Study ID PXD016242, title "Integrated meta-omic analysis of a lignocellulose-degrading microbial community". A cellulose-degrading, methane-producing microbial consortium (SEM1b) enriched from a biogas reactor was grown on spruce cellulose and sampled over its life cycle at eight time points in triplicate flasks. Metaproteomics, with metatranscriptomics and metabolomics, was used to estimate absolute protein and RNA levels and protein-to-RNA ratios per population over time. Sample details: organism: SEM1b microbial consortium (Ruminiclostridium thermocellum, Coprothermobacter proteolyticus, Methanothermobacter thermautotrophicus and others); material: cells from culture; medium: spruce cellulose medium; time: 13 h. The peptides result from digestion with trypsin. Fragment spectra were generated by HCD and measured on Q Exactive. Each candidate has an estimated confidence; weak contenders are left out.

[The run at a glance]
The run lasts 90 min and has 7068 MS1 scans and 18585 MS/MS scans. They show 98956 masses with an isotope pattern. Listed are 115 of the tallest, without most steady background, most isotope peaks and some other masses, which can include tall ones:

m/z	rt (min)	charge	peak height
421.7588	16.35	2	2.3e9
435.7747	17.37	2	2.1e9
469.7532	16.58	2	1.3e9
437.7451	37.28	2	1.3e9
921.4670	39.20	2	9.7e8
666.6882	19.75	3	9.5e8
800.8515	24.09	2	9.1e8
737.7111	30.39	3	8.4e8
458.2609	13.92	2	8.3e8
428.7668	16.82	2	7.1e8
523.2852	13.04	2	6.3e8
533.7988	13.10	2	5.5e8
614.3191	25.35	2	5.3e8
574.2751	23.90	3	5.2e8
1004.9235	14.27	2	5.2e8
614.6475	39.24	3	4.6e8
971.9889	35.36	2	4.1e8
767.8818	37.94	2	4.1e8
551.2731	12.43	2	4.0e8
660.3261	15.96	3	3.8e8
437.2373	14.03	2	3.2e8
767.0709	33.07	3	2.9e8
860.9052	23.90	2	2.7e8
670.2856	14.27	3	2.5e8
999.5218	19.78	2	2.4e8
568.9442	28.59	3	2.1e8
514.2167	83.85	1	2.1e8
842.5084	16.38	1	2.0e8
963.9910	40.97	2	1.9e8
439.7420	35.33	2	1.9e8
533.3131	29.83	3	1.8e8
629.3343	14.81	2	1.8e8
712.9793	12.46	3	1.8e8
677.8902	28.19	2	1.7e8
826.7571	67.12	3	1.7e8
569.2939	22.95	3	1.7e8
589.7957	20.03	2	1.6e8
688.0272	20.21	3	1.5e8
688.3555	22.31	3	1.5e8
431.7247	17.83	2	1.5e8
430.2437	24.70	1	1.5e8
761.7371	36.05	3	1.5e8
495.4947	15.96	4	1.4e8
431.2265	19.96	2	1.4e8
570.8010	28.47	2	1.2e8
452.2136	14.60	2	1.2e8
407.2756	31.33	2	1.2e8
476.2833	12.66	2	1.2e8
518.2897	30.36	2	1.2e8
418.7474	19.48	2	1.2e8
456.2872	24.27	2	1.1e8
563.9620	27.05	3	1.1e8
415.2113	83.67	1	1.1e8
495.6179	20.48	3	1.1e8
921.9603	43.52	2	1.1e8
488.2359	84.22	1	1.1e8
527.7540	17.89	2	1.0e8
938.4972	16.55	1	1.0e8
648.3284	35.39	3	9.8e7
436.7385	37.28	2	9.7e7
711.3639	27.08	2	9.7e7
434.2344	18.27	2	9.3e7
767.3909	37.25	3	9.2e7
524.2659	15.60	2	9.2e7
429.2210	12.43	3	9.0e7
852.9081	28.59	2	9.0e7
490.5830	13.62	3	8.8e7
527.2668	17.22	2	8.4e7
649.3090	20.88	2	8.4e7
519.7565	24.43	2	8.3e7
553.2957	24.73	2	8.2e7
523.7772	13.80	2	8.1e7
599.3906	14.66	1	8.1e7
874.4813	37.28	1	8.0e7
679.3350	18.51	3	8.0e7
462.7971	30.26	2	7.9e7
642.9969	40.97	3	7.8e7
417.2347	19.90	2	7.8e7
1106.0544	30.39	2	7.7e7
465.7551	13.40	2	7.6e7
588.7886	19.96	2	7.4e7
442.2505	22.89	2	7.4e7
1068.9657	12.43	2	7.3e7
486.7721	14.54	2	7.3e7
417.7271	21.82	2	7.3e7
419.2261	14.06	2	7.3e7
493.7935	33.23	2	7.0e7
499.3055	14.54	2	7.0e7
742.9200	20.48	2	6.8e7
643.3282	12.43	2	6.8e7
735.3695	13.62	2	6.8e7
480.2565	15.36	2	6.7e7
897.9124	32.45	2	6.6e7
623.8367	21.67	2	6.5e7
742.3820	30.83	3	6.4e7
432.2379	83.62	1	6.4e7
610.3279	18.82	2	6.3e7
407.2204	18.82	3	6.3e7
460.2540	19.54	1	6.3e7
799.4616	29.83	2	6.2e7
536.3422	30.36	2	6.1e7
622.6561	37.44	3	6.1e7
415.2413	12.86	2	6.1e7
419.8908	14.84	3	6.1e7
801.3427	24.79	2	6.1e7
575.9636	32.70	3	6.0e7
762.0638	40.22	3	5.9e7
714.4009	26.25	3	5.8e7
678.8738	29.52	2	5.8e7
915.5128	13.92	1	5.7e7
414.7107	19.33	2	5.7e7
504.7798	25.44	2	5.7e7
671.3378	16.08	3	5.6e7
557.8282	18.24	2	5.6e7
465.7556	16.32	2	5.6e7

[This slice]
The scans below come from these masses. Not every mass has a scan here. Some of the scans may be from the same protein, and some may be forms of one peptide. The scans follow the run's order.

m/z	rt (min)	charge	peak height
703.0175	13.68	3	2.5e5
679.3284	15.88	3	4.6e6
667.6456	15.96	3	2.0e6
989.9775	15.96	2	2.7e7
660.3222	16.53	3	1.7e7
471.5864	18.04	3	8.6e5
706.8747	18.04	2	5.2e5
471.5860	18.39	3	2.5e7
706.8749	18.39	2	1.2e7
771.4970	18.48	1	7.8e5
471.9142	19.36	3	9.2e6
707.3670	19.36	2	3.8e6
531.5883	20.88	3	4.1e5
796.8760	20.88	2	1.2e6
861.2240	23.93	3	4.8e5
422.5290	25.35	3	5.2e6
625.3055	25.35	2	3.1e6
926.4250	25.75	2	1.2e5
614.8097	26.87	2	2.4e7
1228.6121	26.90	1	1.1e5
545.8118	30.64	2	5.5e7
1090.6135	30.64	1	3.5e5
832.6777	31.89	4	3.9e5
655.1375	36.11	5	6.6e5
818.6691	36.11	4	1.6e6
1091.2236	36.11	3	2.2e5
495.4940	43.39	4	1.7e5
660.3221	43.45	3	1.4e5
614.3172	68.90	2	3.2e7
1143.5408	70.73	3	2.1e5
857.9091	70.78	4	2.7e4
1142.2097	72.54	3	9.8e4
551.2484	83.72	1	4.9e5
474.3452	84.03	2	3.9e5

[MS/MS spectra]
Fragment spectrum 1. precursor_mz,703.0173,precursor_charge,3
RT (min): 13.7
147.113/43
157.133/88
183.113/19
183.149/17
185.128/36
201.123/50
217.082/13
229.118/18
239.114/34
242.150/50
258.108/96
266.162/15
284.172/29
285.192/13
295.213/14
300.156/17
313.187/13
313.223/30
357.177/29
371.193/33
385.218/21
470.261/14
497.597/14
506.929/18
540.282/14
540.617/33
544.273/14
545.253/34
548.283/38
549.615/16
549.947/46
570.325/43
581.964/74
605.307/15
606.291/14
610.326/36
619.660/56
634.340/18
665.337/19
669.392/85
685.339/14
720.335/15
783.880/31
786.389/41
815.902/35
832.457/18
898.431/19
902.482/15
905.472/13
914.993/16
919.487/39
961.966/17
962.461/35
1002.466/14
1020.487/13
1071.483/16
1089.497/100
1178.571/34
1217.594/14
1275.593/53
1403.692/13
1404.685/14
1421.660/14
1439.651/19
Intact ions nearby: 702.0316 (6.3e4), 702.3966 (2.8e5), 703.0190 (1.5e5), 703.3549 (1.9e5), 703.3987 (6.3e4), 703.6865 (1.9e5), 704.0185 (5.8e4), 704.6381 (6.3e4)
Ion assignments: 1089.50 y9, 258.11 int. GAE, 669.39 b7, 1275.59 y11, 242.15 int. ALG, 570.33 b6, 147.11 y1, 786.39 y6, 919.49 b9, 548.28 y4, 545.25 y9^2, 371.19 int. LGAE, 313.22 b3, 357.18 int. GAEV, 284.17 y2, 385.22 y3, 183.11 b2-17, 832.46 b8, 300.16 int. AEV, 1071.48 y9-18, 266.16 y2-18, 1002.47 y8, 1404.69 b14-18, 685.34 y5, 295.21 b3-18, 313.19 int. ALGA
Suggested sequence: KALGAEVYSVSTDTHYTHK
Match confidence: 0.99

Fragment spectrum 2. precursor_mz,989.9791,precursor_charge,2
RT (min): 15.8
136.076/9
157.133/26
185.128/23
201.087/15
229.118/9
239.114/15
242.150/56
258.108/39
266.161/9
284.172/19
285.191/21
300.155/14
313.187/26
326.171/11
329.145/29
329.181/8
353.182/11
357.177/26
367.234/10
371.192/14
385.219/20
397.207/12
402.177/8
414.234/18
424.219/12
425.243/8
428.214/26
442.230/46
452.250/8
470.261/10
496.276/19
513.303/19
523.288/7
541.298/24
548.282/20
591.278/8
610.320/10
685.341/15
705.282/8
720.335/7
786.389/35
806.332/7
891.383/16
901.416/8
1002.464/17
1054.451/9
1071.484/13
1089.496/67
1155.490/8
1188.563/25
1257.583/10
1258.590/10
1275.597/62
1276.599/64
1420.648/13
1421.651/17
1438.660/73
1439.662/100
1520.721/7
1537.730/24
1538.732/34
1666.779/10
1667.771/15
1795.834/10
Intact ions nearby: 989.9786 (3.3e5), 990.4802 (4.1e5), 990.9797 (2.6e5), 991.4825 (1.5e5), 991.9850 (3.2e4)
Compared with scan 1, the neutral mass is about 128.09 Da lighter. The peaks in common include that scan's y2, y3, y4, y5, y6, y8, y9 and y11. Moved by the same mass: that scan's b6 to 442.23 (b5 here), b7 to 541.30 (b6 here).
Ion assignments: 1439.66 y12 iso1, 1438.66 y12, 1089.50 y9, 1276.60 b13-18, 1275.60 y11, 242.15 b3, 442.23 b5, 258.11 int. GAE, 786.39 y6, 1538.73 y13 iso1, 357.18 int. GAEV, 313.19 b4, 157.13 a2, 1188.56 y10, 541.30 b6, 1537.73 y13, 185.13 b2, 285.19 a4, 548.28 y4, 385.22 y3, 284.17 y2, 513.30 a6, 414.23 a5, 1421.65 y12-18 iso1, 1002.46 y8, 201.09 int. AE, 1667.77 y14 iso1, 685.34 y5, 239.11 int. TH, 371.19 int. LGAE, 300.16 int. AEV, 1071.48 y9-18, 1420.65 y12-18, 424.22 b5-18, 1257.58 y11-18, 1258.59 y11-18 iso1, 1666.78 y14, 229.12 int. EV, 136.08 Y immonium, 266.16 y2-18, 402.18 int. THY, 901.42 y7, 523.29 b6-18
Suggested sequence: ALGAEVYSVSTDTHYTHK
Match confidence: 0.99

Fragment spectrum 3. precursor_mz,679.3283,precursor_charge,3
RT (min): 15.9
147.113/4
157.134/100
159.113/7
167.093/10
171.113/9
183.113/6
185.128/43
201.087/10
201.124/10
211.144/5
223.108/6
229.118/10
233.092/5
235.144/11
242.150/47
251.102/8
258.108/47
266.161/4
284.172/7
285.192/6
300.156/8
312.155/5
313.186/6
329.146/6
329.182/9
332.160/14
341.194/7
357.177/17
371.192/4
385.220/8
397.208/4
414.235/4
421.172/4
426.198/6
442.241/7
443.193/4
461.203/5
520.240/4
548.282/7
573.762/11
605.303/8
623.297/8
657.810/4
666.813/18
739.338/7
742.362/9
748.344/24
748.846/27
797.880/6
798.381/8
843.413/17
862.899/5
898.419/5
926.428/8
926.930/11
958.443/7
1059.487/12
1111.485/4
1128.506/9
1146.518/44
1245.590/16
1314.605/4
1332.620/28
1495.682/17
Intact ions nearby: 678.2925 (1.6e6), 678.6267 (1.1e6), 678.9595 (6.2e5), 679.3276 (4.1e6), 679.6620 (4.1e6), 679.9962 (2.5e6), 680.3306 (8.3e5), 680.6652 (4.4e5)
Against scan 2, the neutral mass is about 57.02 Da heavier. Shared peaks include scan 2's b2, b3, b4, y2, y3 and y4. Shifted by that mass: that scan's y5 to 742.36, y6 to 843.41, y7 to 958.44, y8 to 1059.49, y9 to 1146.52.
Ion assignments: 157.13 a2, 258.11 int. GAE, 242.15 b3, 1146.52 y9, 185.13 b2, 1332.62 y11, 748.85 y12^2 iso1, 748.34 y12^2, 666.81 y11^2, 357.18 int. GAEV, 1495.68 y12, 843.41 y6, 1245.59 y10, 1059.49 y8, 573.76 y9^2, 926.93 y16^2 iso1, 201.09 int. AE, 201.12 int. EV-28, 229.12 int. EV, 1128.51 y9-18, 742.36 y5, 171.11 int. LG, 926.43 y16^2, 251.10 int. YS, 300.16 int. AEV, 385.22 y3, 798.38 y13^2 iso1, 623.30 y10^2, 739.34 y12-18^2, 958.44 y7, 548.28 y4, 284.17 y2, 313.19 b4, 285.19 a4, 797.88 y13^2, 223.11 int. YS-28, 233.09 int. YS-18, 266.16 y2-18, 147.11 y1, 371.19 int. LGAE, 1314.61 y11-18, 657.81 y11-18^2
Suggested sequence: ALGAEVYSVSTDTH[Carbamidomethyl]YTHK
Match confidence: 0.60
Alternative assignments: ALGAEVYSVSTDTHYTH[Carbamidomethyl]K 0.10; another sequence or form 0.30

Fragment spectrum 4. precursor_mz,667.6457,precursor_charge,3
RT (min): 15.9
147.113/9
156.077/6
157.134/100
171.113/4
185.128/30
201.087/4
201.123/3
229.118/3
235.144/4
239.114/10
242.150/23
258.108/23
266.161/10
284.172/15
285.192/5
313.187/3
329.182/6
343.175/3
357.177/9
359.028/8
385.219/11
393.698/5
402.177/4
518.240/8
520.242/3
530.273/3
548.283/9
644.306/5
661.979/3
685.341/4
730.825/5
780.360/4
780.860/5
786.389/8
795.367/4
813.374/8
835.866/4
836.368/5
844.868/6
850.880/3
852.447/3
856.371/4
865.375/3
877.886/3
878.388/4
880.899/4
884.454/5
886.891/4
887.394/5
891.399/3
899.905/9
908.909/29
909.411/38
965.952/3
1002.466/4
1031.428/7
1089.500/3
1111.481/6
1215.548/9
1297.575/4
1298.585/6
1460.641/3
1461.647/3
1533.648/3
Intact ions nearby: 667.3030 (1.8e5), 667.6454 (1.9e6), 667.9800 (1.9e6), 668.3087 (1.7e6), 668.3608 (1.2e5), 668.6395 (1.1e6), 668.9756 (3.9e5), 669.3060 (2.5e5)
Ion assignments: none
Suggested sequence: none found

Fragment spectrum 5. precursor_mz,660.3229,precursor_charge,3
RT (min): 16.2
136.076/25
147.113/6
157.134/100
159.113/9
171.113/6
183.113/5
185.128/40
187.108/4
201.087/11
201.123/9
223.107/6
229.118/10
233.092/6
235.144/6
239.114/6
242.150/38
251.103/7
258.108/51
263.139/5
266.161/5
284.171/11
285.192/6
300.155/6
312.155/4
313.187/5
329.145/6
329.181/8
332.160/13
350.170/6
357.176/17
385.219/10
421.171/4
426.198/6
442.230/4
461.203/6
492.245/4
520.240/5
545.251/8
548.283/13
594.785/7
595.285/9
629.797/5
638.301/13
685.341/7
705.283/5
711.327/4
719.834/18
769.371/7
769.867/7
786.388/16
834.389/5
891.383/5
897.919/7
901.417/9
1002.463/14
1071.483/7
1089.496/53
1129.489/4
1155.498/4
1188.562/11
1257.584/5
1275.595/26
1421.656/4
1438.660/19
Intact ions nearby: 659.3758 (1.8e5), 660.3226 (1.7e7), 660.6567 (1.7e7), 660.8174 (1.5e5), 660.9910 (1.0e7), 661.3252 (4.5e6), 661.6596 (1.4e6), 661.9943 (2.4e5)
Same neutral mass as scan 2, in a different charge state and at about the same time. The peaks in common include scan 2's y5, y6, y7, y8, y9, y10, y11 and y12.
Ion assignments: 157.13 a2, 1089.50 y9, 258.11 int. GAE, 185.13 b2, 242.15 b3, 1275.60 y11, 136.08 Y immonium, 1438.66 y12, 719.83 y12^2, 357.18 int. GAEV, 786.39 y6, 1002.46 y8, 638.30 y11^2, 548.28 y4, 332.16 int. VYS-18, 1188.56 y10, 201.09 int. AE, 284.17 y2, 229.12 int. EV, 385.22 y3, 901.42 y7, 159.11 int. SV-28, 201.12 int. EV-28, 595.29 y10^2 iso1, 545.25 y9^2, 1071.48 y9-18, 251.10 int. YS, 897.92 y16^2, 769.87 y13^2 iso1, 594.79 y10^2, 685.34 y5, 769.37 y13^2, 235.14 int. VY-28, 171.11 int. LG, 350.17 int. VYS, 285.19 a4, 147.11 y1, 239.11 int. TH, 233.09 int. YS-18, 300.16 int. AEV, 223.11 int. YS-28, 266.16 y2-18, 313.19 b4, 1257.58 y11-18, 263.14 int. VY, 442.23 b5, 187.11 int. SV
Suggested sequence: ALGAEVYSVSTDTHYTHK
Match confidence: 0.99

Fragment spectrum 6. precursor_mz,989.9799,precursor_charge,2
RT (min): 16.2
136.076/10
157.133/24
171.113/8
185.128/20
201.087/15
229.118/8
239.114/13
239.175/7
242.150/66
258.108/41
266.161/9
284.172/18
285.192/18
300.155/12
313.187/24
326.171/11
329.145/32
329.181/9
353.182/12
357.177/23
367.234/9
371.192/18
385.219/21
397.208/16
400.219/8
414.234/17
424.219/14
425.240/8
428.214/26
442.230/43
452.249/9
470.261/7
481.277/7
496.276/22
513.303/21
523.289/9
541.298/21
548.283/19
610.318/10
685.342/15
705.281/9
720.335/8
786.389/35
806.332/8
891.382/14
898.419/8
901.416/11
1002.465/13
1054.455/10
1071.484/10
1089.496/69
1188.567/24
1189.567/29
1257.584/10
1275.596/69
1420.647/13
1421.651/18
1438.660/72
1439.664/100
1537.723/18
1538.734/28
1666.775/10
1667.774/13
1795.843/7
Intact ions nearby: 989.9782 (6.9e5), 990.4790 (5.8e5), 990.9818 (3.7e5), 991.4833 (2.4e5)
The same precursor as scan 2 and at about the same time. Shared peaks include scan 2's y7, y8, y9, y10, y11, y12, y13 and y14.
Ion assignments: 1439.66 y12 iso1, 1438.66 y12, 1089.50 y9, 1275.60 y11, 242.15 b3, 442.23 b5, 258.11 int. GAE, 786.39 y6, 1189.57 y10 iso1, 1538.73 y13 iso1, 157.13 a2, 313.19 b4, 1188.57 y10, 357.18 int. GAEV, 541.30 b6, 385.22 y3, 513.30 a6, 185.13 b2, 548.28 y4, 285.19 a4, 371.19 int. LGAE, 1537.72 y13, 1421.65 y12-18 iso1, 284.17 y2, 414.23 a5, 201.09 int. AE, 685.34 y5, 424.22 b5-18, 1420.65 y12-18, 1667.77 y14 iso1, 239.11 int. TH, 1002.47 y8, 300.16 int. AEV, 901.42 y7, 1071.48 y9-18, 1257.58 y11-18, 136.08 Y immonium, 1666.78 y14, 523.29 b6-18, 266.16 y2-18, 229.12 int. EV, 171.11 int. LG
Suggested sequence: ALGAEVYSVSTDTHYTHK
Match confidence: 0.99

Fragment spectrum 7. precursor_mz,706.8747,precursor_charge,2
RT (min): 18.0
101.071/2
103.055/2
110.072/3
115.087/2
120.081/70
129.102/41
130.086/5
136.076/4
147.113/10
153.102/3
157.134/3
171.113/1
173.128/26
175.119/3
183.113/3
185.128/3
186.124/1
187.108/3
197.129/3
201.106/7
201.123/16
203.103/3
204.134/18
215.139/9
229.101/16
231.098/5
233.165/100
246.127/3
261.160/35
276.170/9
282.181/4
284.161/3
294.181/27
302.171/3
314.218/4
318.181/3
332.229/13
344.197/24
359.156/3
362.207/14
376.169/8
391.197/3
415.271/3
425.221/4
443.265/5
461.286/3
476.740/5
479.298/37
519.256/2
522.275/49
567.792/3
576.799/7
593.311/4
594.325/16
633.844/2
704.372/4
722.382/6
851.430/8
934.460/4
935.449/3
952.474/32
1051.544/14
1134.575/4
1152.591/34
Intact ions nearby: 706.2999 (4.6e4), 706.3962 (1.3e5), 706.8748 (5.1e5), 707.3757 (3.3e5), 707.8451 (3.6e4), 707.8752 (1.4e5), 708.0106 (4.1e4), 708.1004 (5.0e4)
Ion assignments: 233.17 a2, 120.08 F immonium, 129.10 y1-18, 479.30 y4, 261.16 b2, 1152.59 y10, 952.47 y8, 173.13 int. TV-28, 344.20 b3-18, 204.13 y2, 594.33 y5, 201.12 int. TV, 362.21 b3, 1051.54 y9, 332.23 y3, 147.11 y1, 215.14 int. IT, 276.17 int. FK, 851.43 y7, 576.80 y10^2, 722.38 y6, 130.09 y1-17, 476.74 y8^2, 443.27 b4-18, 231.10 int. TE, 704.37 y6-18, 934.46 b8, 314.22 y3-18, 1134.58 y10-18, 567.79 y10-18^2, 461.29 y4-18, 302.17 int. TVT, 284.16 int. TVT-18, 197.13 int. IT-18, 359.16 int. TEQ, 187.11 y2-17, 935.45 y8-17, 203.10 int. TE-28, 391.20 int. DFK, 183.11 int. TV-18, 101.07 Q immonium, 519.26 int. QDFK, 186.12 y2-18
Suggested sequence: FITVTEQDFKGK
Match confidence: 0.99

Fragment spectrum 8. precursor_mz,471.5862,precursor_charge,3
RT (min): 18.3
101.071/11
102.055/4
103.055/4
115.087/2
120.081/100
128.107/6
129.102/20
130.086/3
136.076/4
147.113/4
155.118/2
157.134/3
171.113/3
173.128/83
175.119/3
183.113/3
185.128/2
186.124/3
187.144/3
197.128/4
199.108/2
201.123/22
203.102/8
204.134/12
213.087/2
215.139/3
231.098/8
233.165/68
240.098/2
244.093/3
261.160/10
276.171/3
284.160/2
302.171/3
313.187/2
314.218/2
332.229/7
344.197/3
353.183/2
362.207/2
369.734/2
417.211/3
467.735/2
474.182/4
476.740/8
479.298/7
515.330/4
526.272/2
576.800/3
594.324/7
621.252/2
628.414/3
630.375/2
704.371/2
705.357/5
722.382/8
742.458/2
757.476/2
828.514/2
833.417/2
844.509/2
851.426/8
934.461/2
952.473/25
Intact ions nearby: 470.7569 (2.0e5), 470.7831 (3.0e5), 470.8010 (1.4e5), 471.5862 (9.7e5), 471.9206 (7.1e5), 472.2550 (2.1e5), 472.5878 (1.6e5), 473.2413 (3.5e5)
The same neutral mass as scan 7, in a different charge state and at about the same time. Shared peaks include that scan's y3, y4, y5, y6, y7, y8, y8^2 and y10^2.
Ion assignments: 120.08 F immonium, 173.13 int. TV-28, 233.17 a2, 952.47 y8, 201.12 int. TV, 129.10 y1-18, 204.13 y2, 101.07 Q immonium, 261.16 b2, 231.10 int. TE, 476.74 y8^2, 722.38 y6, 203.10 int. TE-28, 851.43 y7, 332.23 y3, 594.32 y5, 479.30 y4, 705.36 y6-17, 147.11 y1, 197.13 int. IT-18, 474.18 int. TEQD, 102.06 E immonium, 244.09 int. QD, 576.80 y10^2, 276.17 int. FK, 130.09 y1-17, 302.17 int. TVT, 183.11 int. TV-18, 187.14 int. IT-28, 417.21 y7-18^2, 215.14 int. IT, 344.20 b3-18, 186.12 y2-18, 526.27 y9^2, 362.21 b3, 284.16 int. TVT-18, 704.37 y6-18, 833.42 y7-18, 213.09 int. TE-18, 314.22 y3-18, 467.74 y8-18^2, 353.18 y6-17^2
Suggested sequence: FITVTEQDFKGK
Match confidence: 0.99

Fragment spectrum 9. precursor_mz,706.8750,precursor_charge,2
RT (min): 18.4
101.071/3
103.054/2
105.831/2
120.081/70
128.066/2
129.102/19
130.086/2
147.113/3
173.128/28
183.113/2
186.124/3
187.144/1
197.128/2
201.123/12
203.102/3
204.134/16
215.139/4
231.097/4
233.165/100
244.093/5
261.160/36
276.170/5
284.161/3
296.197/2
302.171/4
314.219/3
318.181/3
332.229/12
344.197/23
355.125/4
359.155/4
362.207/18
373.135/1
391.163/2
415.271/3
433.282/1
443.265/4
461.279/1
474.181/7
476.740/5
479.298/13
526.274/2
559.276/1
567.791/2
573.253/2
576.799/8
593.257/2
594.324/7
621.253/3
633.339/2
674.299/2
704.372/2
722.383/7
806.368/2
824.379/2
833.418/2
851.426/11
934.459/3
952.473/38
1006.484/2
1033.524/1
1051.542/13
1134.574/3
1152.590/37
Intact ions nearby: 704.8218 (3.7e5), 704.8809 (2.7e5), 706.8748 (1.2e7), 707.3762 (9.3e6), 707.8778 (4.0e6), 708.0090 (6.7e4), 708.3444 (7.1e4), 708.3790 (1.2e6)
The same precursor as scan 7 and at about the same time. Shared peaks include that scan's y5, y6, y7, y8, y8^2, y9, y10 and y10^2.
Ion assignments: 233.17 a2, 120.08 F immonium, 952.47 y8, 1152.59 y10, 261.16 b2, 173.13 int. TV-28, 344.20 b3-18, 129.10 y1-18, 362.21 b3, 204.13 y2, 1051.54 y9, 479.30 y4, 201.12 int. TV, 332.23 y3, 851.43 y7, 576.80 y10^2, 722.38 y6, 594.32 y5, 474.18 int. TEQD, 476.74 y8^2, 276.17 int. FK, 244.09 int. QD, 443.27 b4-18, 215.14 int. IT, 359.16 int. TEQ, 231.10 int. TE, 302.17 int. TVT, 355.13 int. EQD-18, 186.12 y2-18, 314.22 y3-18, 1134.57 y10-18, 147.11 y1, 203.10 int. TE-28, 101.07 Q immonium, 934.46 b8, 284.16 int. TVT-18, 833.42 y7-18, 391.16 int. QDF, 704.37 y6-18, 567.79 y10-18^2, 526.27 y9^2, 197.13 int. IT-18, 183.11 int. TV-18, 130.09 y1-17, 633.34 y11^2, 1033.52 y9-18, 187.14 int. IT-28, 461.28 b4, 433.28 a4, 373.14 int. EQD
Suggested sequence: FITVTEQDFKGK
Match confidence: 0.99

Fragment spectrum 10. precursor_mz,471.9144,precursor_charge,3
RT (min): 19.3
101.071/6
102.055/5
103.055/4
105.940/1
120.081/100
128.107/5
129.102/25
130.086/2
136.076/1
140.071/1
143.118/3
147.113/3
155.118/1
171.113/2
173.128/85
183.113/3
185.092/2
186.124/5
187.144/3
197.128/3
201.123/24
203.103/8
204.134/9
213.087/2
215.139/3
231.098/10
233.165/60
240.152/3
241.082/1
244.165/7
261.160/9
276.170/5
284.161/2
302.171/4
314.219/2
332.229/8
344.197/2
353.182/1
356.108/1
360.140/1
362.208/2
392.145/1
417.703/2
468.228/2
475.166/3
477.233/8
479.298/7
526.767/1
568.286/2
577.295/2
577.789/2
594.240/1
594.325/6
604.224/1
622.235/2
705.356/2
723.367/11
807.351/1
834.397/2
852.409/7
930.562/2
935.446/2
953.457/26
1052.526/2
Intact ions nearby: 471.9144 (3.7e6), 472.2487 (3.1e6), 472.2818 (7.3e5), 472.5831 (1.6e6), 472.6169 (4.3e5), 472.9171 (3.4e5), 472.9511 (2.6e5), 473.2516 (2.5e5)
Compared with scan 8, this peptide measures about 0.98 Da heavier. The peaks in common include scan 8's b2, b3, y1, y2, y3, y4 and y5. Moved by the same mass, divided by the ion's charge: scan 8's y6 to 723.37, y7 to 852.41, y8 to 953.46, y8^2 to 477.23, y9^2 to 526.77.
Ion assignments: 120.08 F immonium, 173.13 int. TV-28, 233.17 a2, 953.46 y8, 129.10 y1-18, 201.12 int. TV, 723.37 y6, 231.10 int. TE, 204.13 y2, 261.16 b2, 203.10 int. TE-28, 332.23 y3, 477.23 y8^2, 852.41 y7, 479.30 y4, 594.33 y5, 276.17 int. FK, 102.06 E immonium, 186.12 y2-18, 302.17 int. TVT, 475.17 int. TEQ[Deamidated]D, 215.14 int. IT, 147.11 y1, 197.13 int. IT-18, 240.15 y4^2, 187.14 int. IT-28, 183.11 int. TV-18, 344.20 b3-18, 705.36 y6-18, 417.70 y7-18^2, 1052.53 y9, 834.40 y7-18, 130.09 y1-17, 213.09 int. TE-18, 314.22 y3-18, 577.30 y10^2, 568.29 y10-18^2, 468.23 y8-18^2, 284.16 int. TVT-18, 362.21 b3, 526.77 y9^2, 353.18 y6-18^2, 392.15 int. Q[Deamidated]DF, 360.14 int. TEQ[Deamidated]
Suggested sequence: FITVTEQ[Deamidated]DFKGK
Match confidence: 0.99

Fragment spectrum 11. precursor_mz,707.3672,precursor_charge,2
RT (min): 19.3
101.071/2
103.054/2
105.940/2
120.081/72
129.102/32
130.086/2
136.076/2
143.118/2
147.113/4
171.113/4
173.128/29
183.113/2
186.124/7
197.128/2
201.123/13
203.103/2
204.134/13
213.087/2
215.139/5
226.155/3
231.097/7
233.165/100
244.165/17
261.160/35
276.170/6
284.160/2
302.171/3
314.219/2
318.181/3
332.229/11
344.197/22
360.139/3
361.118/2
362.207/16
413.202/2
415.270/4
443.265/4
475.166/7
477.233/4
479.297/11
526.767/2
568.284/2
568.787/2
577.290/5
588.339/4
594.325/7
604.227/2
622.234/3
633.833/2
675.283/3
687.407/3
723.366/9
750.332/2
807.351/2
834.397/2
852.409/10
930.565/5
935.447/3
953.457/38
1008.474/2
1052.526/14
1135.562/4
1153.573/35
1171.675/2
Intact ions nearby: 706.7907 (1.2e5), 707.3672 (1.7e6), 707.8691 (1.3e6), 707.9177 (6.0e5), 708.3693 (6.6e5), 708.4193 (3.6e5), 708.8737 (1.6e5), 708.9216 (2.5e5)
Same neutral mass as scan 10, in a different charge state and at about the same time. The peaks in common include that scan's y5, y6, y7, y8, y8^2, y9, y9^2 and y10^2.
Ion assignments: 233.17 a2, 120.08 F immonium, 953.46 y8, 1153.57 y10, 261.16 b2, 129.10 y1-18, 173.13 int. TV-28, 344.20 b3-18, 362.21 b3, 1052.53 y9, 201.12 int. TV, 204.13 y2, 479.30 y4, 332.23 y3, 852.41 y7, 723.37 y6, 231.10 int. TE, 186.12 y2-18, 594.33 y5, 475.17 int. TEQ[Deamidated]D, 276.17 int. FK, 577.29 y10^2, 215.14 int. IT, 477.23 y8^2, 443.27 b4-18, 147.11 y1, 1135.56 y10-18, 302.17 int. TVT, 360.14 int. TEQ[Deamidated], 130.09 y1-17, 203.10 int. TE-28, 314.22 y3-18, 526.77 y9^2, 284.16 int. TVT-18, 197.13 int. IT-18, 213.09 int. TE-18, 183.11 int. TV-18, 568.79 y10-18^2 iso1, 568.28 y10-18^2, 834.40 y7-18, 633.83 y11^2
Suggested sequence: FITVTEQ[Deamidated]DFKGK
Match confidence: 0.99

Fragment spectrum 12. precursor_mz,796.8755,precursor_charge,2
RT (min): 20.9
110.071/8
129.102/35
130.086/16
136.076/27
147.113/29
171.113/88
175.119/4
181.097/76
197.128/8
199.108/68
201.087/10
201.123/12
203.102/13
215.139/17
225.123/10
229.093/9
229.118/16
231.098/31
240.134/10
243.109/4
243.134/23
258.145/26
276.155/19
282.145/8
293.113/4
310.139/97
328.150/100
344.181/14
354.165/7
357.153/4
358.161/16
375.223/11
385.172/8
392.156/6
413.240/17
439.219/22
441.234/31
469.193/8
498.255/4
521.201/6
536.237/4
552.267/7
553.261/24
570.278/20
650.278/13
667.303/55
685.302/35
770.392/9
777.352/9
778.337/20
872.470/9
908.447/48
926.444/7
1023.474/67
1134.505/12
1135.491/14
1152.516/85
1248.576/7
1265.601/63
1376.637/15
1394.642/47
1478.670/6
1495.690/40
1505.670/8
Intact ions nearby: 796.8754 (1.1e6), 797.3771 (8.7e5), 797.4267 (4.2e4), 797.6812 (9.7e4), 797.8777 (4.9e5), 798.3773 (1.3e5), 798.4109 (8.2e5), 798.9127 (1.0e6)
Ion assignments: 328.15 b3, 310.14 b3-18, 171.11 a2, 1152.52 y9, 181.10 b2-18, 199.11 b2, 1023.47 y8, 1265.60 y10, 667.30 y5, 908.45 y7, 1394.64 y11, 1495.69 y12, 685.30 b6, 129.10 y1-18, 441.23 b4, 231.10 int. TE, 147.11 y1, 136.08 Y immonium, 258.15 y2-18, 553.26 y4, 243.13 int. EL, 439.22 y3, 570.28 b5, 778.34 y6-17, 276.16 y2, 215.14 int. EL-28, 413.24 a4, 130.09 y1-17, 229.12 int. DL, 358.16 int. LED, 1376.64 y11-18, 344.18 int. TEL, 1135.49 y9-17, 650.28 y5-17, 203.10 int. TE-28, 201.12 int. DL-28, 1134.51 y9-18, 225.12 int. EL-18, 229.09 int. NN, 777.35 y6-18, 926.44 b8, 1248.58 y10-17, 552.27 b5-18, 392.16 int. NNY, 521.20 int. NNYE, 1478.67 y12-17, 357.15 int. QNN, 243.11 int. QN, 536.24 y4-17, 293.11 int. YE
Suggested sequence: PTELEDLQNNYEK
Match confidence: 0.99

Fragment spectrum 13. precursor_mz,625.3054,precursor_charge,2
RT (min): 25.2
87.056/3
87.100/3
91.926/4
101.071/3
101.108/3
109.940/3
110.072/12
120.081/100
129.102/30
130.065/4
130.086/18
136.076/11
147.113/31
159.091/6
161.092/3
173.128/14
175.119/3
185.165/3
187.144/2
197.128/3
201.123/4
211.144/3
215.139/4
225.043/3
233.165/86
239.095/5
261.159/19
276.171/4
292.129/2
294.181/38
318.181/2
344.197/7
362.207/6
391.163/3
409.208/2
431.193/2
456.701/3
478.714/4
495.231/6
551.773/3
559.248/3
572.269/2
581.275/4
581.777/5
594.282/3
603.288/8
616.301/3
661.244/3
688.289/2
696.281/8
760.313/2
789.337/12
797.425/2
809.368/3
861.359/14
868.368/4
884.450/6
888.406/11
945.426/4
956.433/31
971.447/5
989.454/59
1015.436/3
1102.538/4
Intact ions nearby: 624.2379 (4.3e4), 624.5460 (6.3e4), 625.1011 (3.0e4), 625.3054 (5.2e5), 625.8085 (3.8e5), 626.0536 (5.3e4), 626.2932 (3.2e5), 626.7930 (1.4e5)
Relative to scan 7, the neutral mass is about 163.14 Da lighter. Shared peaks include scan 7's b2, b3 and y1. Moved by the same mass: scan 7's y5 to 431.19 (y3 here), y6 to 559.25 (y4 here), y7 to 688.29 (y5 here), y8 to 789.34 (y6 here), y9 to 888.41 (y7 here).
Ion assignments: 120.08 F immonium, 233.17 a2, 989.45 y8, 294.18 y2, 956.43 b8, 147.11 y1, 129.10 y1-18, 261.16 b2, 130.09 y1-17, 173.13 int. TV-28, 789.34 y6, 888.41 y7, 344.20 b3-18, 495.23 y8^2, 362.21 b3, 971.45 y8-18, 276.17 y2-18, 1102.54 y9, 201.12 int. TV, 215.14 int. IT, 101.11 K immonium, 197.13 int. IT-18, 559.25 y4, 551.77 y9^2, 616.30 precursor-18^2, 101.07 Q immonium, 688.29 y5, 187.14 int. IT-28, 431.19 y3
Suggested sequence: FITVTEQDFK + a sodium ion in place of a proton (+21.982 Da) (site open)
Match confidence: 0.90

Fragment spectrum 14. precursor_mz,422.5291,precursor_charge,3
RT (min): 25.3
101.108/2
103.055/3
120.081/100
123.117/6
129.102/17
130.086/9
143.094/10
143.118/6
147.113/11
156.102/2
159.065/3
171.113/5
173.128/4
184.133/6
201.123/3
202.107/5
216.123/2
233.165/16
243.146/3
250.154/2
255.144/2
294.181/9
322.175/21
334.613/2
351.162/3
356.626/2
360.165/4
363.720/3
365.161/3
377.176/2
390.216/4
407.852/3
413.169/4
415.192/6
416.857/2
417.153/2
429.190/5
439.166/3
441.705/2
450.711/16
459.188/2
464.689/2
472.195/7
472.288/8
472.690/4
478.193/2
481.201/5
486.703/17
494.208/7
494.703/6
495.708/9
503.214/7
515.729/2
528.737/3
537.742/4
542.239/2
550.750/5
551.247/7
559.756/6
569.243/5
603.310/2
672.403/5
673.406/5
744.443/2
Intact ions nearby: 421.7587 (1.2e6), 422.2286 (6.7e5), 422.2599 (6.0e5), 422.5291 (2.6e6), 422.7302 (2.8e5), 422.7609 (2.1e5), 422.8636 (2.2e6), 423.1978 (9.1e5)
Ion assignments: 120.08 F immonium, 129.10 y1-18, 233.17 a2, 147.11 y1, 294.18 y2, 130.09 y1-17, 503.21 y8^2, 494.21 y8-18^2, 551.25 y9-17^2, 494.70 y8-17^2, 559.76 y9^2, 550.75 y9-18^2, 173.13 int. TV-28, 201.12 int. TV, 243.15 b2-18, 101.11 K immonium, 416.86 precursor-17^3
Suggested sequence: FITVTEQDFK and a calcium ion in place of two protons (+37.947 Da), position not fixed by the fragments
Match confidence: 0.35
Alternative assignments: another sequence or form 0.65

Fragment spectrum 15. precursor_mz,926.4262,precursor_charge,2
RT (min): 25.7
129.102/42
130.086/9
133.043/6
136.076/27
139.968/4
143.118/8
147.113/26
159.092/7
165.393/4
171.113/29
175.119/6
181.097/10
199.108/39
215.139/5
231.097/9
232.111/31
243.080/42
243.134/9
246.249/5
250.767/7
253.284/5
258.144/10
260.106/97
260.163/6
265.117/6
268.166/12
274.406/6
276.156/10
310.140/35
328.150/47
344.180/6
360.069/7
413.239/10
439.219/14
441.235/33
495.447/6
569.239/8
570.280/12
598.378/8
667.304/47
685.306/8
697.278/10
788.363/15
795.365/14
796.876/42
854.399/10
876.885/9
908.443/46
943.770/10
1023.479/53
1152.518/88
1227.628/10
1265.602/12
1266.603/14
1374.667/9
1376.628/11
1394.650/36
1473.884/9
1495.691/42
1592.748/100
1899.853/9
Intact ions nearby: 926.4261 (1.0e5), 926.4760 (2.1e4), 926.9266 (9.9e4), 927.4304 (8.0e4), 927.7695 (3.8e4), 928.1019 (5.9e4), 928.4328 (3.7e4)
Compared with scan 12, this peptide measures about 259.10 Da heavier. The peaks in common include that scan's y3, y5, y7, y8, y9, y10, y11 and y12.
Ion assignments: 1592.75 y13, 260.11 b2, 1152.52 y9, 1023.48 y8, 667.30 y5, 328.15 int. PTE, 908.44 y7, 1495.69 y12, 796.88 y13^2, 129.10 y1-18, 199.11 int. PT, 1394.65 y11, 310.14 int. PTE-18, 441.24 int. PTEL, 232.11 a2, 171.11 int. PT-28, 136.08 Y immonium, 147.11 y1, 788.36 y13-17^2, 1266.60 y10 iso1, 795.37 y6, 439.22 y3, 1265.60 y10, 570.28 int. PTELE, 1376.63 y11-18, 258.14 y2-18, 276.16 y2, 181.10 int. PT-18, 876.89 y14^2, 243.13 int. EL, 130.09 y1-17, 231.10 int. TE, 569.24 b5-18, 685.31 int. PTELED, 344.18 int. TEL, 133.04 C(cam) immonium, 215.14 int. EL-28
Suggested sequence: VC[Carbamidomethyl]PTELEDLQNNYEK
Match confidence: 0.99

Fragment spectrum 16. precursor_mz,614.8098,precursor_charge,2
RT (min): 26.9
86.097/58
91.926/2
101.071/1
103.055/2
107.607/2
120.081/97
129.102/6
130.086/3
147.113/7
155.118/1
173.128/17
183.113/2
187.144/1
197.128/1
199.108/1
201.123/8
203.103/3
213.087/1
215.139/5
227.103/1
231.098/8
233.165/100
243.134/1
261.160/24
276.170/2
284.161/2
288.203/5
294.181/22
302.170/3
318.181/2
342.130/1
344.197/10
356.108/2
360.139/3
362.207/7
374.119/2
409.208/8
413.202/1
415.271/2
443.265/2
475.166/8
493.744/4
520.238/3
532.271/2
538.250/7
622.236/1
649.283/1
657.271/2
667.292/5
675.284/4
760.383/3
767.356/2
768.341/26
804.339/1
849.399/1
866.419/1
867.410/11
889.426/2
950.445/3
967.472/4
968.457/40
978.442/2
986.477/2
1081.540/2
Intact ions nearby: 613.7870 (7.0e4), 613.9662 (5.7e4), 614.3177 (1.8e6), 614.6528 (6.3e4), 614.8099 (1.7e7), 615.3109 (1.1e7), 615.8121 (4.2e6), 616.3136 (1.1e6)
Relative to scan 11, this peptide measures about 185.11 Da lighter. The peaks in common include scan 11's b2, b3 and y1. Shifted by that mass: that scan's y4 to 294.18 (y2 here), y5 to 409.21 (y3 here), y6 to 538.25 (y4 here), y7 to 667.29 (y5 here), y8 to 768.34 (y6 here).
Ion assignments: 233.17 a2, 120.08 F immonium, 86.10 L/I immonium, 968.46 y8, 768.34 y6, 261.16 b2, 294.18 y2, 173.13 int. TV-28, 867.41 y7, 344.20 b3-18, 409.21 y3, 201.12 int. TV, 475.17 int. TEQ[Deamidated]D, 231.10 int. TE, 147.11 y1, 362.21 b3, 538.25 y4, 129.10 y1-18, 215.14 int. IT, 667.29 y5, 360.14 int. TEQ[Deamidated], 203.10 int. TE-28, 520.24 y4-18, 130.09 y1-17, 950.45 y8-18, 302.17 int. TVT, 443.27 b4-18, 532.27 y9-18^2, 356.11 int. EQ[Deamidated]D-18, 276.17 y2-18, 183.11 int. TV-18, 1081.54 y9, 284.16 int. TVT-18, 374.12 int. EQ[Deamidated]D, 197.13 int. IT-18, 342.13 int. TEQ[Deamidated]-18, 213.09 int. TE-18, 187.14 int. IT-28, 849.40 y7-18, 649.28 y5-18
Suggested sequence: FITVTEQ[Deamidated]DFK
Match confidence: 0.99

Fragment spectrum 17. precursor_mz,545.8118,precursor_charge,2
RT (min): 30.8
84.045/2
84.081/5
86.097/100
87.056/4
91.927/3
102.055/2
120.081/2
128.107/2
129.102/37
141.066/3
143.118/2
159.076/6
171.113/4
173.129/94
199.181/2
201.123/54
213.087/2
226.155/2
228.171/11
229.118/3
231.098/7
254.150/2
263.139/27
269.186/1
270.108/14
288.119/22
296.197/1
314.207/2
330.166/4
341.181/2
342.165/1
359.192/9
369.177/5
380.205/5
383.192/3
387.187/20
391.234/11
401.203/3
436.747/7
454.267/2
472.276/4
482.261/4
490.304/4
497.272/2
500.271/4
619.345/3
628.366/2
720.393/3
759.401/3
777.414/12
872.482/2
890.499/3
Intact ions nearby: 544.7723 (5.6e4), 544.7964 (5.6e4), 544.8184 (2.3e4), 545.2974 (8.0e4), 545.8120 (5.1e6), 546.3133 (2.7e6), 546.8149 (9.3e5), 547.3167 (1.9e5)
Ion assignments: 86.10 L/I immonium, 173.13 a2, 201.12 b2, 263.14 y2, 288.12 int. GTE, 387.19 int. GTEV, 270.11 int. GTE-18, 777.41 y7, 391.23 y3, 228.17 int. VK, 436.75 y8-18^2, 231.10 int. TE, 159.08 int. GT, 84.08 K-17 immonium, 380.21 y7-18^2, 472.28 b5, 330.17 int. TEV, 171.11 int. IG, 490.30 y4, 759.40 y7-18, 141.07 int. GT-18, 890.50 y8, 401.20 int. IGTE, 720.39 y6, 619.35 y5, 229.12 int. EV, 454.27 b5-18, 314.21 b3, 226.16 int. KP, 872.48 y8-18, 84.05 E-18 immonium, 143.12 int. IG-28, 120.08 F immonium, 102.06 E immonium, 213.09 int. TE-18, 296.20 b3-18
Suggested sequence: SLIGTEVKPF
Match confidence: 0.99

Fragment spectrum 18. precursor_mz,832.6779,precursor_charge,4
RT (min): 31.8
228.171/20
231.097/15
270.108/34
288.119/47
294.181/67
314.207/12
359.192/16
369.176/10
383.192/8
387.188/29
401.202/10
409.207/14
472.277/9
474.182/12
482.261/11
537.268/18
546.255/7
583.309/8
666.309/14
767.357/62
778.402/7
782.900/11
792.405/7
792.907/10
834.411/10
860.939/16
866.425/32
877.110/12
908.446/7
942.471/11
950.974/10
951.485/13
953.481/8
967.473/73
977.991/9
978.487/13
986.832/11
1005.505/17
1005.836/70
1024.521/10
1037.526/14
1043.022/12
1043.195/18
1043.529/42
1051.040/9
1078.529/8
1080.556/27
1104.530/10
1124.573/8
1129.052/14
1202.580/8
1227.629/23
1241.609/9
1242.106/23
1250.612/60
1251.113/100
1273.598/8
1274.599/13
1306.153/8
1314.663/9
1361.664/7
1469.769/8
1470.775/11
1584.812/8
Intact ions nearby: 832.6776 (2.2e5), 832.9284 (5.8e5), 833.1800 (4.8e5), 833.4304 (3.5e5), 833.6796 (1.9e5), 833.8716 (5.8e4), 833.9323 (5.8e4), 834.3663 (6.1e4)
Ion assignments: 1251.11 y21^2 iso1, 967.47 y8, 294.18 y2, 767.36 y6, 1250.61 y21^2, 288.12 int. GTE, 1043.53 y27^3 iso1, 270.11 int. GTE-18, 866.43 y7, 387.19 int. GTEV, 1080.56 y9, 1242.11 y21-17^2, 1227.63 y10, 228.17 int. VK, 1043.20 y27^3, 537.27 y4, 1005.51 y26^3, 860.94 y14^2, 231.10 int. TE, 666.31 y5, 409.21 y3, 978.49 y16^2 iso1, 474.18 int. TEQD, 314.21 b3, 942.47 y15^2, 1470.78 y12 iso1, 792.91 y13^2 iso1, 401.20 int. IGTE, 977.99 y16^2, 1314.66 y22^2, 1241.61 y21-18^2, 472.28 b5, 1051.04 b19^2, 583.31 b6-18, 1124.57 b20^2, 1306.15 y22-17^2, 1469.77 y12, 792.41 y13^2, 546.26 int. PFTAE
Suggested sequence: SLIGTEVKPFTAEAYHNGK[Carbamidomethyl]FITVTEQDFK
Match confidence: 0.70
Alternative assignments: another sequence or form 0.30

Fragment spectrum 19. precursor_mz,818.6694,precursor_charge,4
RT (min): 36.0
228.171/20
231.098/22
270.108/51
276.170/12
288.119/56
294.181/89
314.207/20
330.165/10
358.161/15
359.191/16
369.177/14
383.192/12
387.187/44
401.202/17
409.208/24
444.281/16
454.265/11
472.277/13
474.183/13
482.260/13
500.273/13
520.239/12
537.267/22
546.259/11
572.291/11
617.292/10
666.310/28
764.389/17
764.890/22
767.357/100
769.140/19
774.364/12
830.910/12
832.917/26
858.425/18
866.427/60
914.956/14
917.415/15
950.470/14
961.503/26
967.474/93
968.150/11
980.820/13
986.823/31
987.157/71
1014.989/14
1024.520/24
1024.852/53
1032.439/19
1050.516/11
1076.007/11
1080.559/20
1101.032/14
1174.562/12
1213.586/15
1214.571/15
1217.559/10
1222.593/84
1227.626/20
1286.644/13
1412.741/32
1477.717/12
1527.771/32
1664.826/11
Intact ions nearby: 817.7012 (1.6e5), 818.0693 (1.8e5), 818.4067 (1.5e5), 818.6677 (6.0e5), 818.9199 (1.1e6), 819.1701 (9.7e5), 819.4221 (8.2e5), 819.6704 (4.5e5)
Ion assignments: 767.36 y6, 967.47 y8, 294.18 y2, 1222.59 y21^2, 987.16 y26^3 iso1, 866.43 y7, 288.12 int. GTE, 1024.85 y27^3 iso1, 270.11 int. GTE-18, 387.19 int. GTEV, 1412.74 y12, 1527.77 y13, 986.82 y26^3, 666.31 y5, 832.92 y14^2, 1024.52 y27^3, 409.21 y3, 231.10 int. TE, 764.89 y13^2 iso1, 537.27 y4, 1080.56 y9, 228.17 int. VK, 314.21 b3, 1227.63 y10, 764.39 y13^2, 401.20 int. IGTE, 444.28 a5, 1213.59 y21-18^2, 472.28 b5, 474.18 int. TEQD, 1286.64 y22^2, 276.17 y2-18, 520.24 y4-17, 546.26 int. PFTAE, 1664.83 y14, 454.27 b5-18, 617.29 int. PFTAEA, 330.17 int. TEV
Suggested sequence: SLIGTEVKPFTAEAYHN[Deamidated]GKFITVTEQDFK
Match confidence: 0.99

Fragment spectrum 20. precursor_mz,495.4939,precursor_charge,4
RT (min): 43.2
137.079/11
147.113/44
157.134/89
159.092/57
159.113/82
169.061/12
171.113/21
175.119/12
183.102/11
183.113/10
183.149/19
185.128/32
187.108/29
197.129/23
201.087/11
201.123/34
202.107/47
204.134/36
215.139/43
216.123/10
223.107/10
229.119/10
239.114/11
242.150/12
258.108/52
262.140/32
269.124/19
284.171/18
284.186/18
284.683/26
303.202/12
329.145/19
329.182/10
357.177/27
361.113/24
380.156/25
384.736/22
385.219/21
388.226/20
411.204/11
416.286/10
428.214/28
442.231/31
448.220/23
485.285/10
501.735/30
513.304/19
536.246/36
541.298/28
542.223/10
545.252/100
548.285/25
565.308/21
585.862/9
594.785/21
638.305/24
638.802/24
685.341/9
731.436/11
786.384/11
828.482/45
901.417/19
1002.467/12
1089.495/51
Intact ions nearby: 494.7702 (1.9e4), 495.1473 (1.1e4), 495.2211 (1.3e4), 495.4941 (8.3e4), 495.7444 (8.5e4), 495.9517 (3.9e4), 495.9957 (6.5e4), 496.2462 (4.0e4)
The same neutral mass as scan 5, at another charge, but 27 min later. The peaks in common include that scan's y5, y6, y7, y8, y9, y9^2, y10^2 and y11^2.
Ion assignments: 545.25 y9^2, 157.13 a2, 258.11 int. GAE, 1089.50 y9, 147.11 y1, 536.25 y9-18^2, 185.13 b2, 442.23 b5, 501.74 y8^2, 541.30 b6, 357.18 int. GAEV, 548.29 y4, 638.80 y11^2 iso1, 638.31 y11^2, 385.22 y3, 594.79 y10^2, 901.42 y7, 513.30 a6, 284.17 y2, 242.15 b3, 1002.47 y8, 786.38 y6, 229.12 y5^3, 685.34 y5
Suggested sequence: ALGAEVYSVSTDTHYTHK
Match confidence: 0.99

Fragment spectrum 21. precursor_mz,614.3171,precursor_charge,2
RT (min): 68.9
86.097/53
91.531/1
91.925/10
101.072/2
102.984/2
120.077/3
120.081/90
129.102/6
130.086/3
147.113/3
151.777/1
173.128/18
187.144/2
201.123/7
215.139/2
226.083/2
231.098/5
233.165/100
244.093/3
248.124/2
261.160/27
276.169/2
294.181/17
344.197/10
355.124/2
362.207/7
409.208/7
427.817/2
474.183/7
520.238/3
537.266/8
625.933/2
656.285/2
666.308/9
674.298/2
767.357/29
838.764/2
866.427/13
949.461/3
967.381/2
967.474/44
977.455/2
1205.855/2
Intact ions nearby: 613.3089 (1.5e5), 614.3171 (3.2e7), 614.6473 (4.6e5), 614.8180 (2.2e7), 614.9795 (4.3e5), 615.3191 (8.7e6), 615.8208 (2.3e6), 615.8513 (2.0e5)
Against scan 16, the neutral mass is about 0.99 Da lighter. Shared peaks include scan 16's b2, b3, y1, y2 and y3. Shifted by that mass: that scan's y4 to 537.27, y5 to 666.31, y6 to 767.36, y7 to 866.43, y8 to 967.47.
Ion assignments: 233.17 a2, 120.08 F immonium, 86.10 L/I immonium, 967.47 y8, 767.36 y6, 261.16 b2, 173.13 int. TV-28, 294.18 y2, 866.43 y7, 344.20 b3-18, 666.31 y5, 537.27 y4, 201.12 int. TV, 474.18 int. TEQD, 362.21 b3, 409.21 y3, 129.10 y1-18, 231.10 int. TE, 147.11 y1, 520.24 y4-17, 130.09 y1-17, 949.46 y8-18, 244.09 int. QD, 187.14 int. IT-28, 101.07 Q immonium, 276.17 y2-18, 215.14 int. IT
Suggested sequence: FITVTEQDFK
Match confidence: 0.99

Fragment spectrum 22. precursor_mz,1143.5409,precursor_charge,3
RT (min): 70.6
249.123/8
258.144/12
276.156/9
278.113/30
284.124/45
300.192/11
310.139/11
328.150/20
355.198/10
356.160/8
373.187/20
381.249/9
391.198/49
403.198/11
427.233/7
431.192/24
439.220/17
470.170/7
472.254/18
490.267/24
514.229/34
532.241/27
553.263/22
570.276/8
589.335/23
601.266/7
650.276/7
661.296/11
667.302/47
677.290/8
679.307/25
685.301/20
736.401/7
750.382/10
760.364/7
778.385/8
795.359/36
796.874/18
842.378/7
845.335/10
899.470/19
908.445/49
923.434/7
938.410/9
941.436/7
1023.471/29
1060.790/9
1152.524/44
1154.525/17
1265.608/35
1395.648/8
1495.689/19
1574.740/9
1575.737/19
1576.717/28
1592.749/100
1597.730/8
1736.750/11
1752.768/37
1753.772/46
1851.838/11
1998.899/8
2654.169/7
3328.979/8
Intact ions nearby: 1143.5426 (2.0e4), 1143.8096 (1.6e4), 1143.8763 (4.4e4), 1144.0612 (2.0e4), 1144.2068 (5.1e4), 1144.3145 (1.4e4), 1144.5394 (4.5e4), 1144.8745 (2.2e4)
Compared with scan 15, this peptide measures about 1576.76 Da heavier. Shared peaks include scan 15's y6, y7, y8, y9, y10, y12, y13 and y13^2.
Ion assignments: 1592.75 y13, 391.20 b3, 908.45 y7, 667.30 y5, 1753.77 y14 iso1, 284.12 int. PAD, 1152.52 y9, 1752.77 y14, 795.36 y6, 1265.61 y10, 278.11 b2, 1023.47 y8, 532.24 int. PADFT, 679.31 int. PADFTF, 431.19 int. PADF, 490.27 b4, 589.34 b5, 553.26 y4, 373.19 b3-18, 328.15 int. PTE, 685.30 int. PTELED, 1575.74 y13-17, 899.47 b7, 1495.69 y12, 796.87 y13^2, 472.25 b4-18, 439.22 y3, 258.14 y2-18, 300.19 int. SIV, 1851.84 y15, 310.14 int. PTE-18, 276.16 y2, 1574.74 y13-18, 249.12 int. FT, 570.28 int. PTELE, 1998.90 y16, 736.40 b6, 650.28 y5-17
Suggested sequence: W[Trp->Kynurenin]SIVVFYPADFTFVC[Carbamidomethyl]PTELEDLQNNYEK
Match confidence: 0.90

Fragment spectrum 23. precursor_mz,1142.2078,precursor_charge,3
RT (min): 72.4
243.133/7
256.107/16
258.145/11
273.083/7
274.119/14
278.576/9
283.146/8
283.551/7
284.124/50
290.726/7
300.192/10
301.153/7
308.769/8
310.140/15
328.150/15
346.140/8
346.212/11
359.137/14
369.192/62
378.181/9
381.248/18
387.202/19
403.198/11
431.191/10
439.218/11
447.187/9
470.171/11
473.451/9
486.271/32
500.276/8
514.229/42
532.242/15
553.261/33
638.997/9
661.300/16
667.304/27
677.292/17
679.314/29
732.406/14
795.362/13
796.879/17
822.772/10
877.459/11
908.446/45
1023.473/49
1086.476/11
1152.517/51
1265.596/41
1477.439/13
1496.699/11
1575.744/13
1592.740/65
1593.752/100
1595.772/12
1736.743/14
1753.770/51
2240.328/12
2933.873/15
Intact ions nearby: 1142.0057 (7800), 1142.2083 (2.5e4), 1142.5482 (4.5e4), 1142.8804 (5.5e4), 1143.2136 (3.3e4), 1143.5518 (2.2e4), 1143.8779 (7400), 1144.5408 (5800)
Relative to scan 22, the neutral mass is about 4.00 Da lighter. Shared peaks include scan 22's y5, y6, y7, y8, y9, y10, y13 and y13^2. Moved by the same mass: that scan's b2 to 274.12, b3 to 387.20, b4 to 486.27, b6 to 732.41.
Ion assignments: 1593.75 y13 iso1, 1592.74 y13, 369.19 b3-18, 1152.52 y9, 284.12 int. PAD, 1023.47 y8, 908.45 y7, 1265.60 y10, 553.26 y4, 486.27 b4, 667.30 y5, 387.20 b3, 796.88 y13^2, 256.11 b2-18, 328.15 int. PTE, 532.24 int. PADFT, 310.14 int. PTE-18, 274.12 b2, 732.41 b6, 359.14 int. C[Carbamidomethyl]PT, 795.36 y6, 258.15 y2-18, 877.46 b7-18, 439.22 y3, 346.21 int. VVF, 431.19 int. PADF, 300.19 int. SIV, 447.19 int. YPAD, 243.13 int. EL
Suggested sequence: WSIVVFYPADFTFVC[Carbamidomethyl]PTELEDLQNNYEK
Match confidence: 0.90

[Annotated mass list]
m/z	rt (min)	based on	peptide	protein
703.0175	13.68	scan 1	KALGAEVYSVSTDTHYTHK	Alkyl hydroperoxide reductase C (A3DGV4)
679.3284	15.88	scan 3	ALGAEVYSVSTDTH[Carbamidomethyl]YTHK (uncertain)	Alkyl hydroperoxide reductase C (A3DGV4), if the peptide is right
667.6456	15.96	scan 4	not assigned	-
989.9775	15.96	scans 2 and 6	ALGAEVYSVSTDTHYTHK	Alkyl hydroperoxide reductase C (A3DGV4)
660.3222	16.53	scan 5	ALGAEVYSVSTDTHYTHK	Alkyl hydroperoxide reductase C (A3DGV4)
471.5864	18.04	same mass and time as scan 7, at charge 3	FITVTEQDFKGK	Alkyl hydroperoxide reductase C (A3DGV4)
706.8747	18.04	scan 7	FITVTEQDFKGK	Alkyl hydroperoxide reductase C (A3DGV4)
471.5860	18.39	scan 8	FITVTEQDFKGK	Alkyl hydroperoxide reductase C (A3DGV4)
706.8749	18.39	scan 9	FITVTEQDFKGK	Alkyl hydroperoxide reductase C (A3DGV4)
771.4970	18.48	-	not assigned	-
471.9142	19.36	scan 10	FITVTEQ[Deamidated]DFKGK	Alkyl hydroperoxide reductase C (A3DGV4)
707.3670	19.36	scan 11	FITVTEQ[Deamidated]DFKGK	Alkyl hydroperoxide reductase C (A3DGV4)
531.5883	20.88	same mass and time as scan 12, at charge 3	PTELEDLQNNYEK	Alkyl hydroperoxide reductase C (A3DGV4)
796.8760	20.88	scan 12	PTELEDLQNNYEK	Alkyl hydroperoxide reductase C (A3DGV4)
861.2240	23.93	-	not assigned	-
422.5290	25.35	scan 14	FITVTEQDFK + a calcium ion in place of two protons (+37.947 Da) (site open) (only a guess)	Alkyl hydroperoxide reductase C (A3DGV4), if the peptide is right
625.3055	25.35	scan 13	FITVTEQDFK with a sodium ion in place of a proton (+21.982 Da); the site is not settled	Alkyl hydroperoxide reductase C (A3DGV4)
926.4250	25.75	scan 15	VC[Carbamidomethyl]PTELEDLQNNYEK	Alkyl hydroperoxide reductase C (A3DGV4)
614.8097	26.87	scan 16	FITVTEQ[Deamidated]DFK	Alkyl hydroperoxide reductase C (A3DGV4)
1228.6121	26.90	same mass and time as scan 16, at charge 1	FITVTEQ[Deamidated]DFK	Alkyl hydroperoxide reductase C (A3DGV4)
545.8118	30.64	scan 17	SLIGTEVKPF	Alkyl hydroperoxide reductase C (A3DGV4)
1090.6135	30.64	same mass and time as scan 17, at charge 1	SLIGTEVKPF	Alkyl hydroperoxide reductase C (A3DGV4)
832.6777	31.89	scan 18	SLIGTEVKPFTAEAYHNGK[Carbamidomethyl]FITVTEQDFK (uncertain)	Alkyl hydroperoxide reductase C (A3DGV4), if the peptide is right
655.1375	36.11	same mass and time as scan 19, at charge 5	SLIGTEVKPFTAEAYHN[Deamidated]GKFITVTEQDFK	Alkyl hydroperoxide reductase C (A3DGV4)
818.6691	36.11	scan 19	SLIGTEVKPFTAEAYHN[Deamidated]GKFITVTEQDFK	Alkyl hydroperoxide reductase C (A3DGV4)
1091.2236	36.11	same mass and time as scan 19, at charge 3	SLIGTEVKPFTAEAYHN[Deamidated]GKFITVTEQDFK	Alkyl hydroperoxide reductase C (A3DGV4)
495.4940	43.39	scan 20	ALGAEVYSVSTDTHYTHK	Alkyl hydroperoxide reductase C (A3DGV4)
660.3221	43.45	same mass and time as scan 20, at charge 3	ALGAEVYSVSTDTHYTHK	Alkyl hydroperoxide reductase C (A3DGV4)
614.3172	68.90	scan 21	FITVTEQDFK	Alkyl hydroperoxide reductase C (A3DGV4)
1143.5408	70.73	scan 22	W[Trp->Kynurenin]SIVVFYPADFTFVC[Carbamidomethyl]PTELEDLQNNYEK	Alkyl hydroperoxide reductase C (A3DGV4)
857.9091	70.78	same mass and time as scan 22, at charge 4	W[Trp->Kynurenin]SIVVFYPADFTFVC[Carbamidomethyl]PTELEDLQNNYEK	Alkyl hydroperoxide reductase C (A3DGV4)
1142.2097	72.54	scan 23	WSIVVFYPADFTFVC[Carbamidomethyl]PTELEDLQNNYEK	Alkyl hydroperoxide reductase C (A3DGV4)
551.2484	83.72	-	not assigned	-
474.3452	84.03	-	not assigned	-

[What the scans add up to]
- Scans 1, 2, 5, 6, 7, 8, 9, 10, 11, 12, 13, 15, 16, 17, 19, 20, 21, 22 and 23: 9 peptides of Alkyl hydroperoxide reductase C (Cthe_1965, A3DGV4, Acetivibrio thermocellus). These scans cover residues 2-60 and 62-80 of its 187 residues. Scans 3, 14 and 18 may belong here too.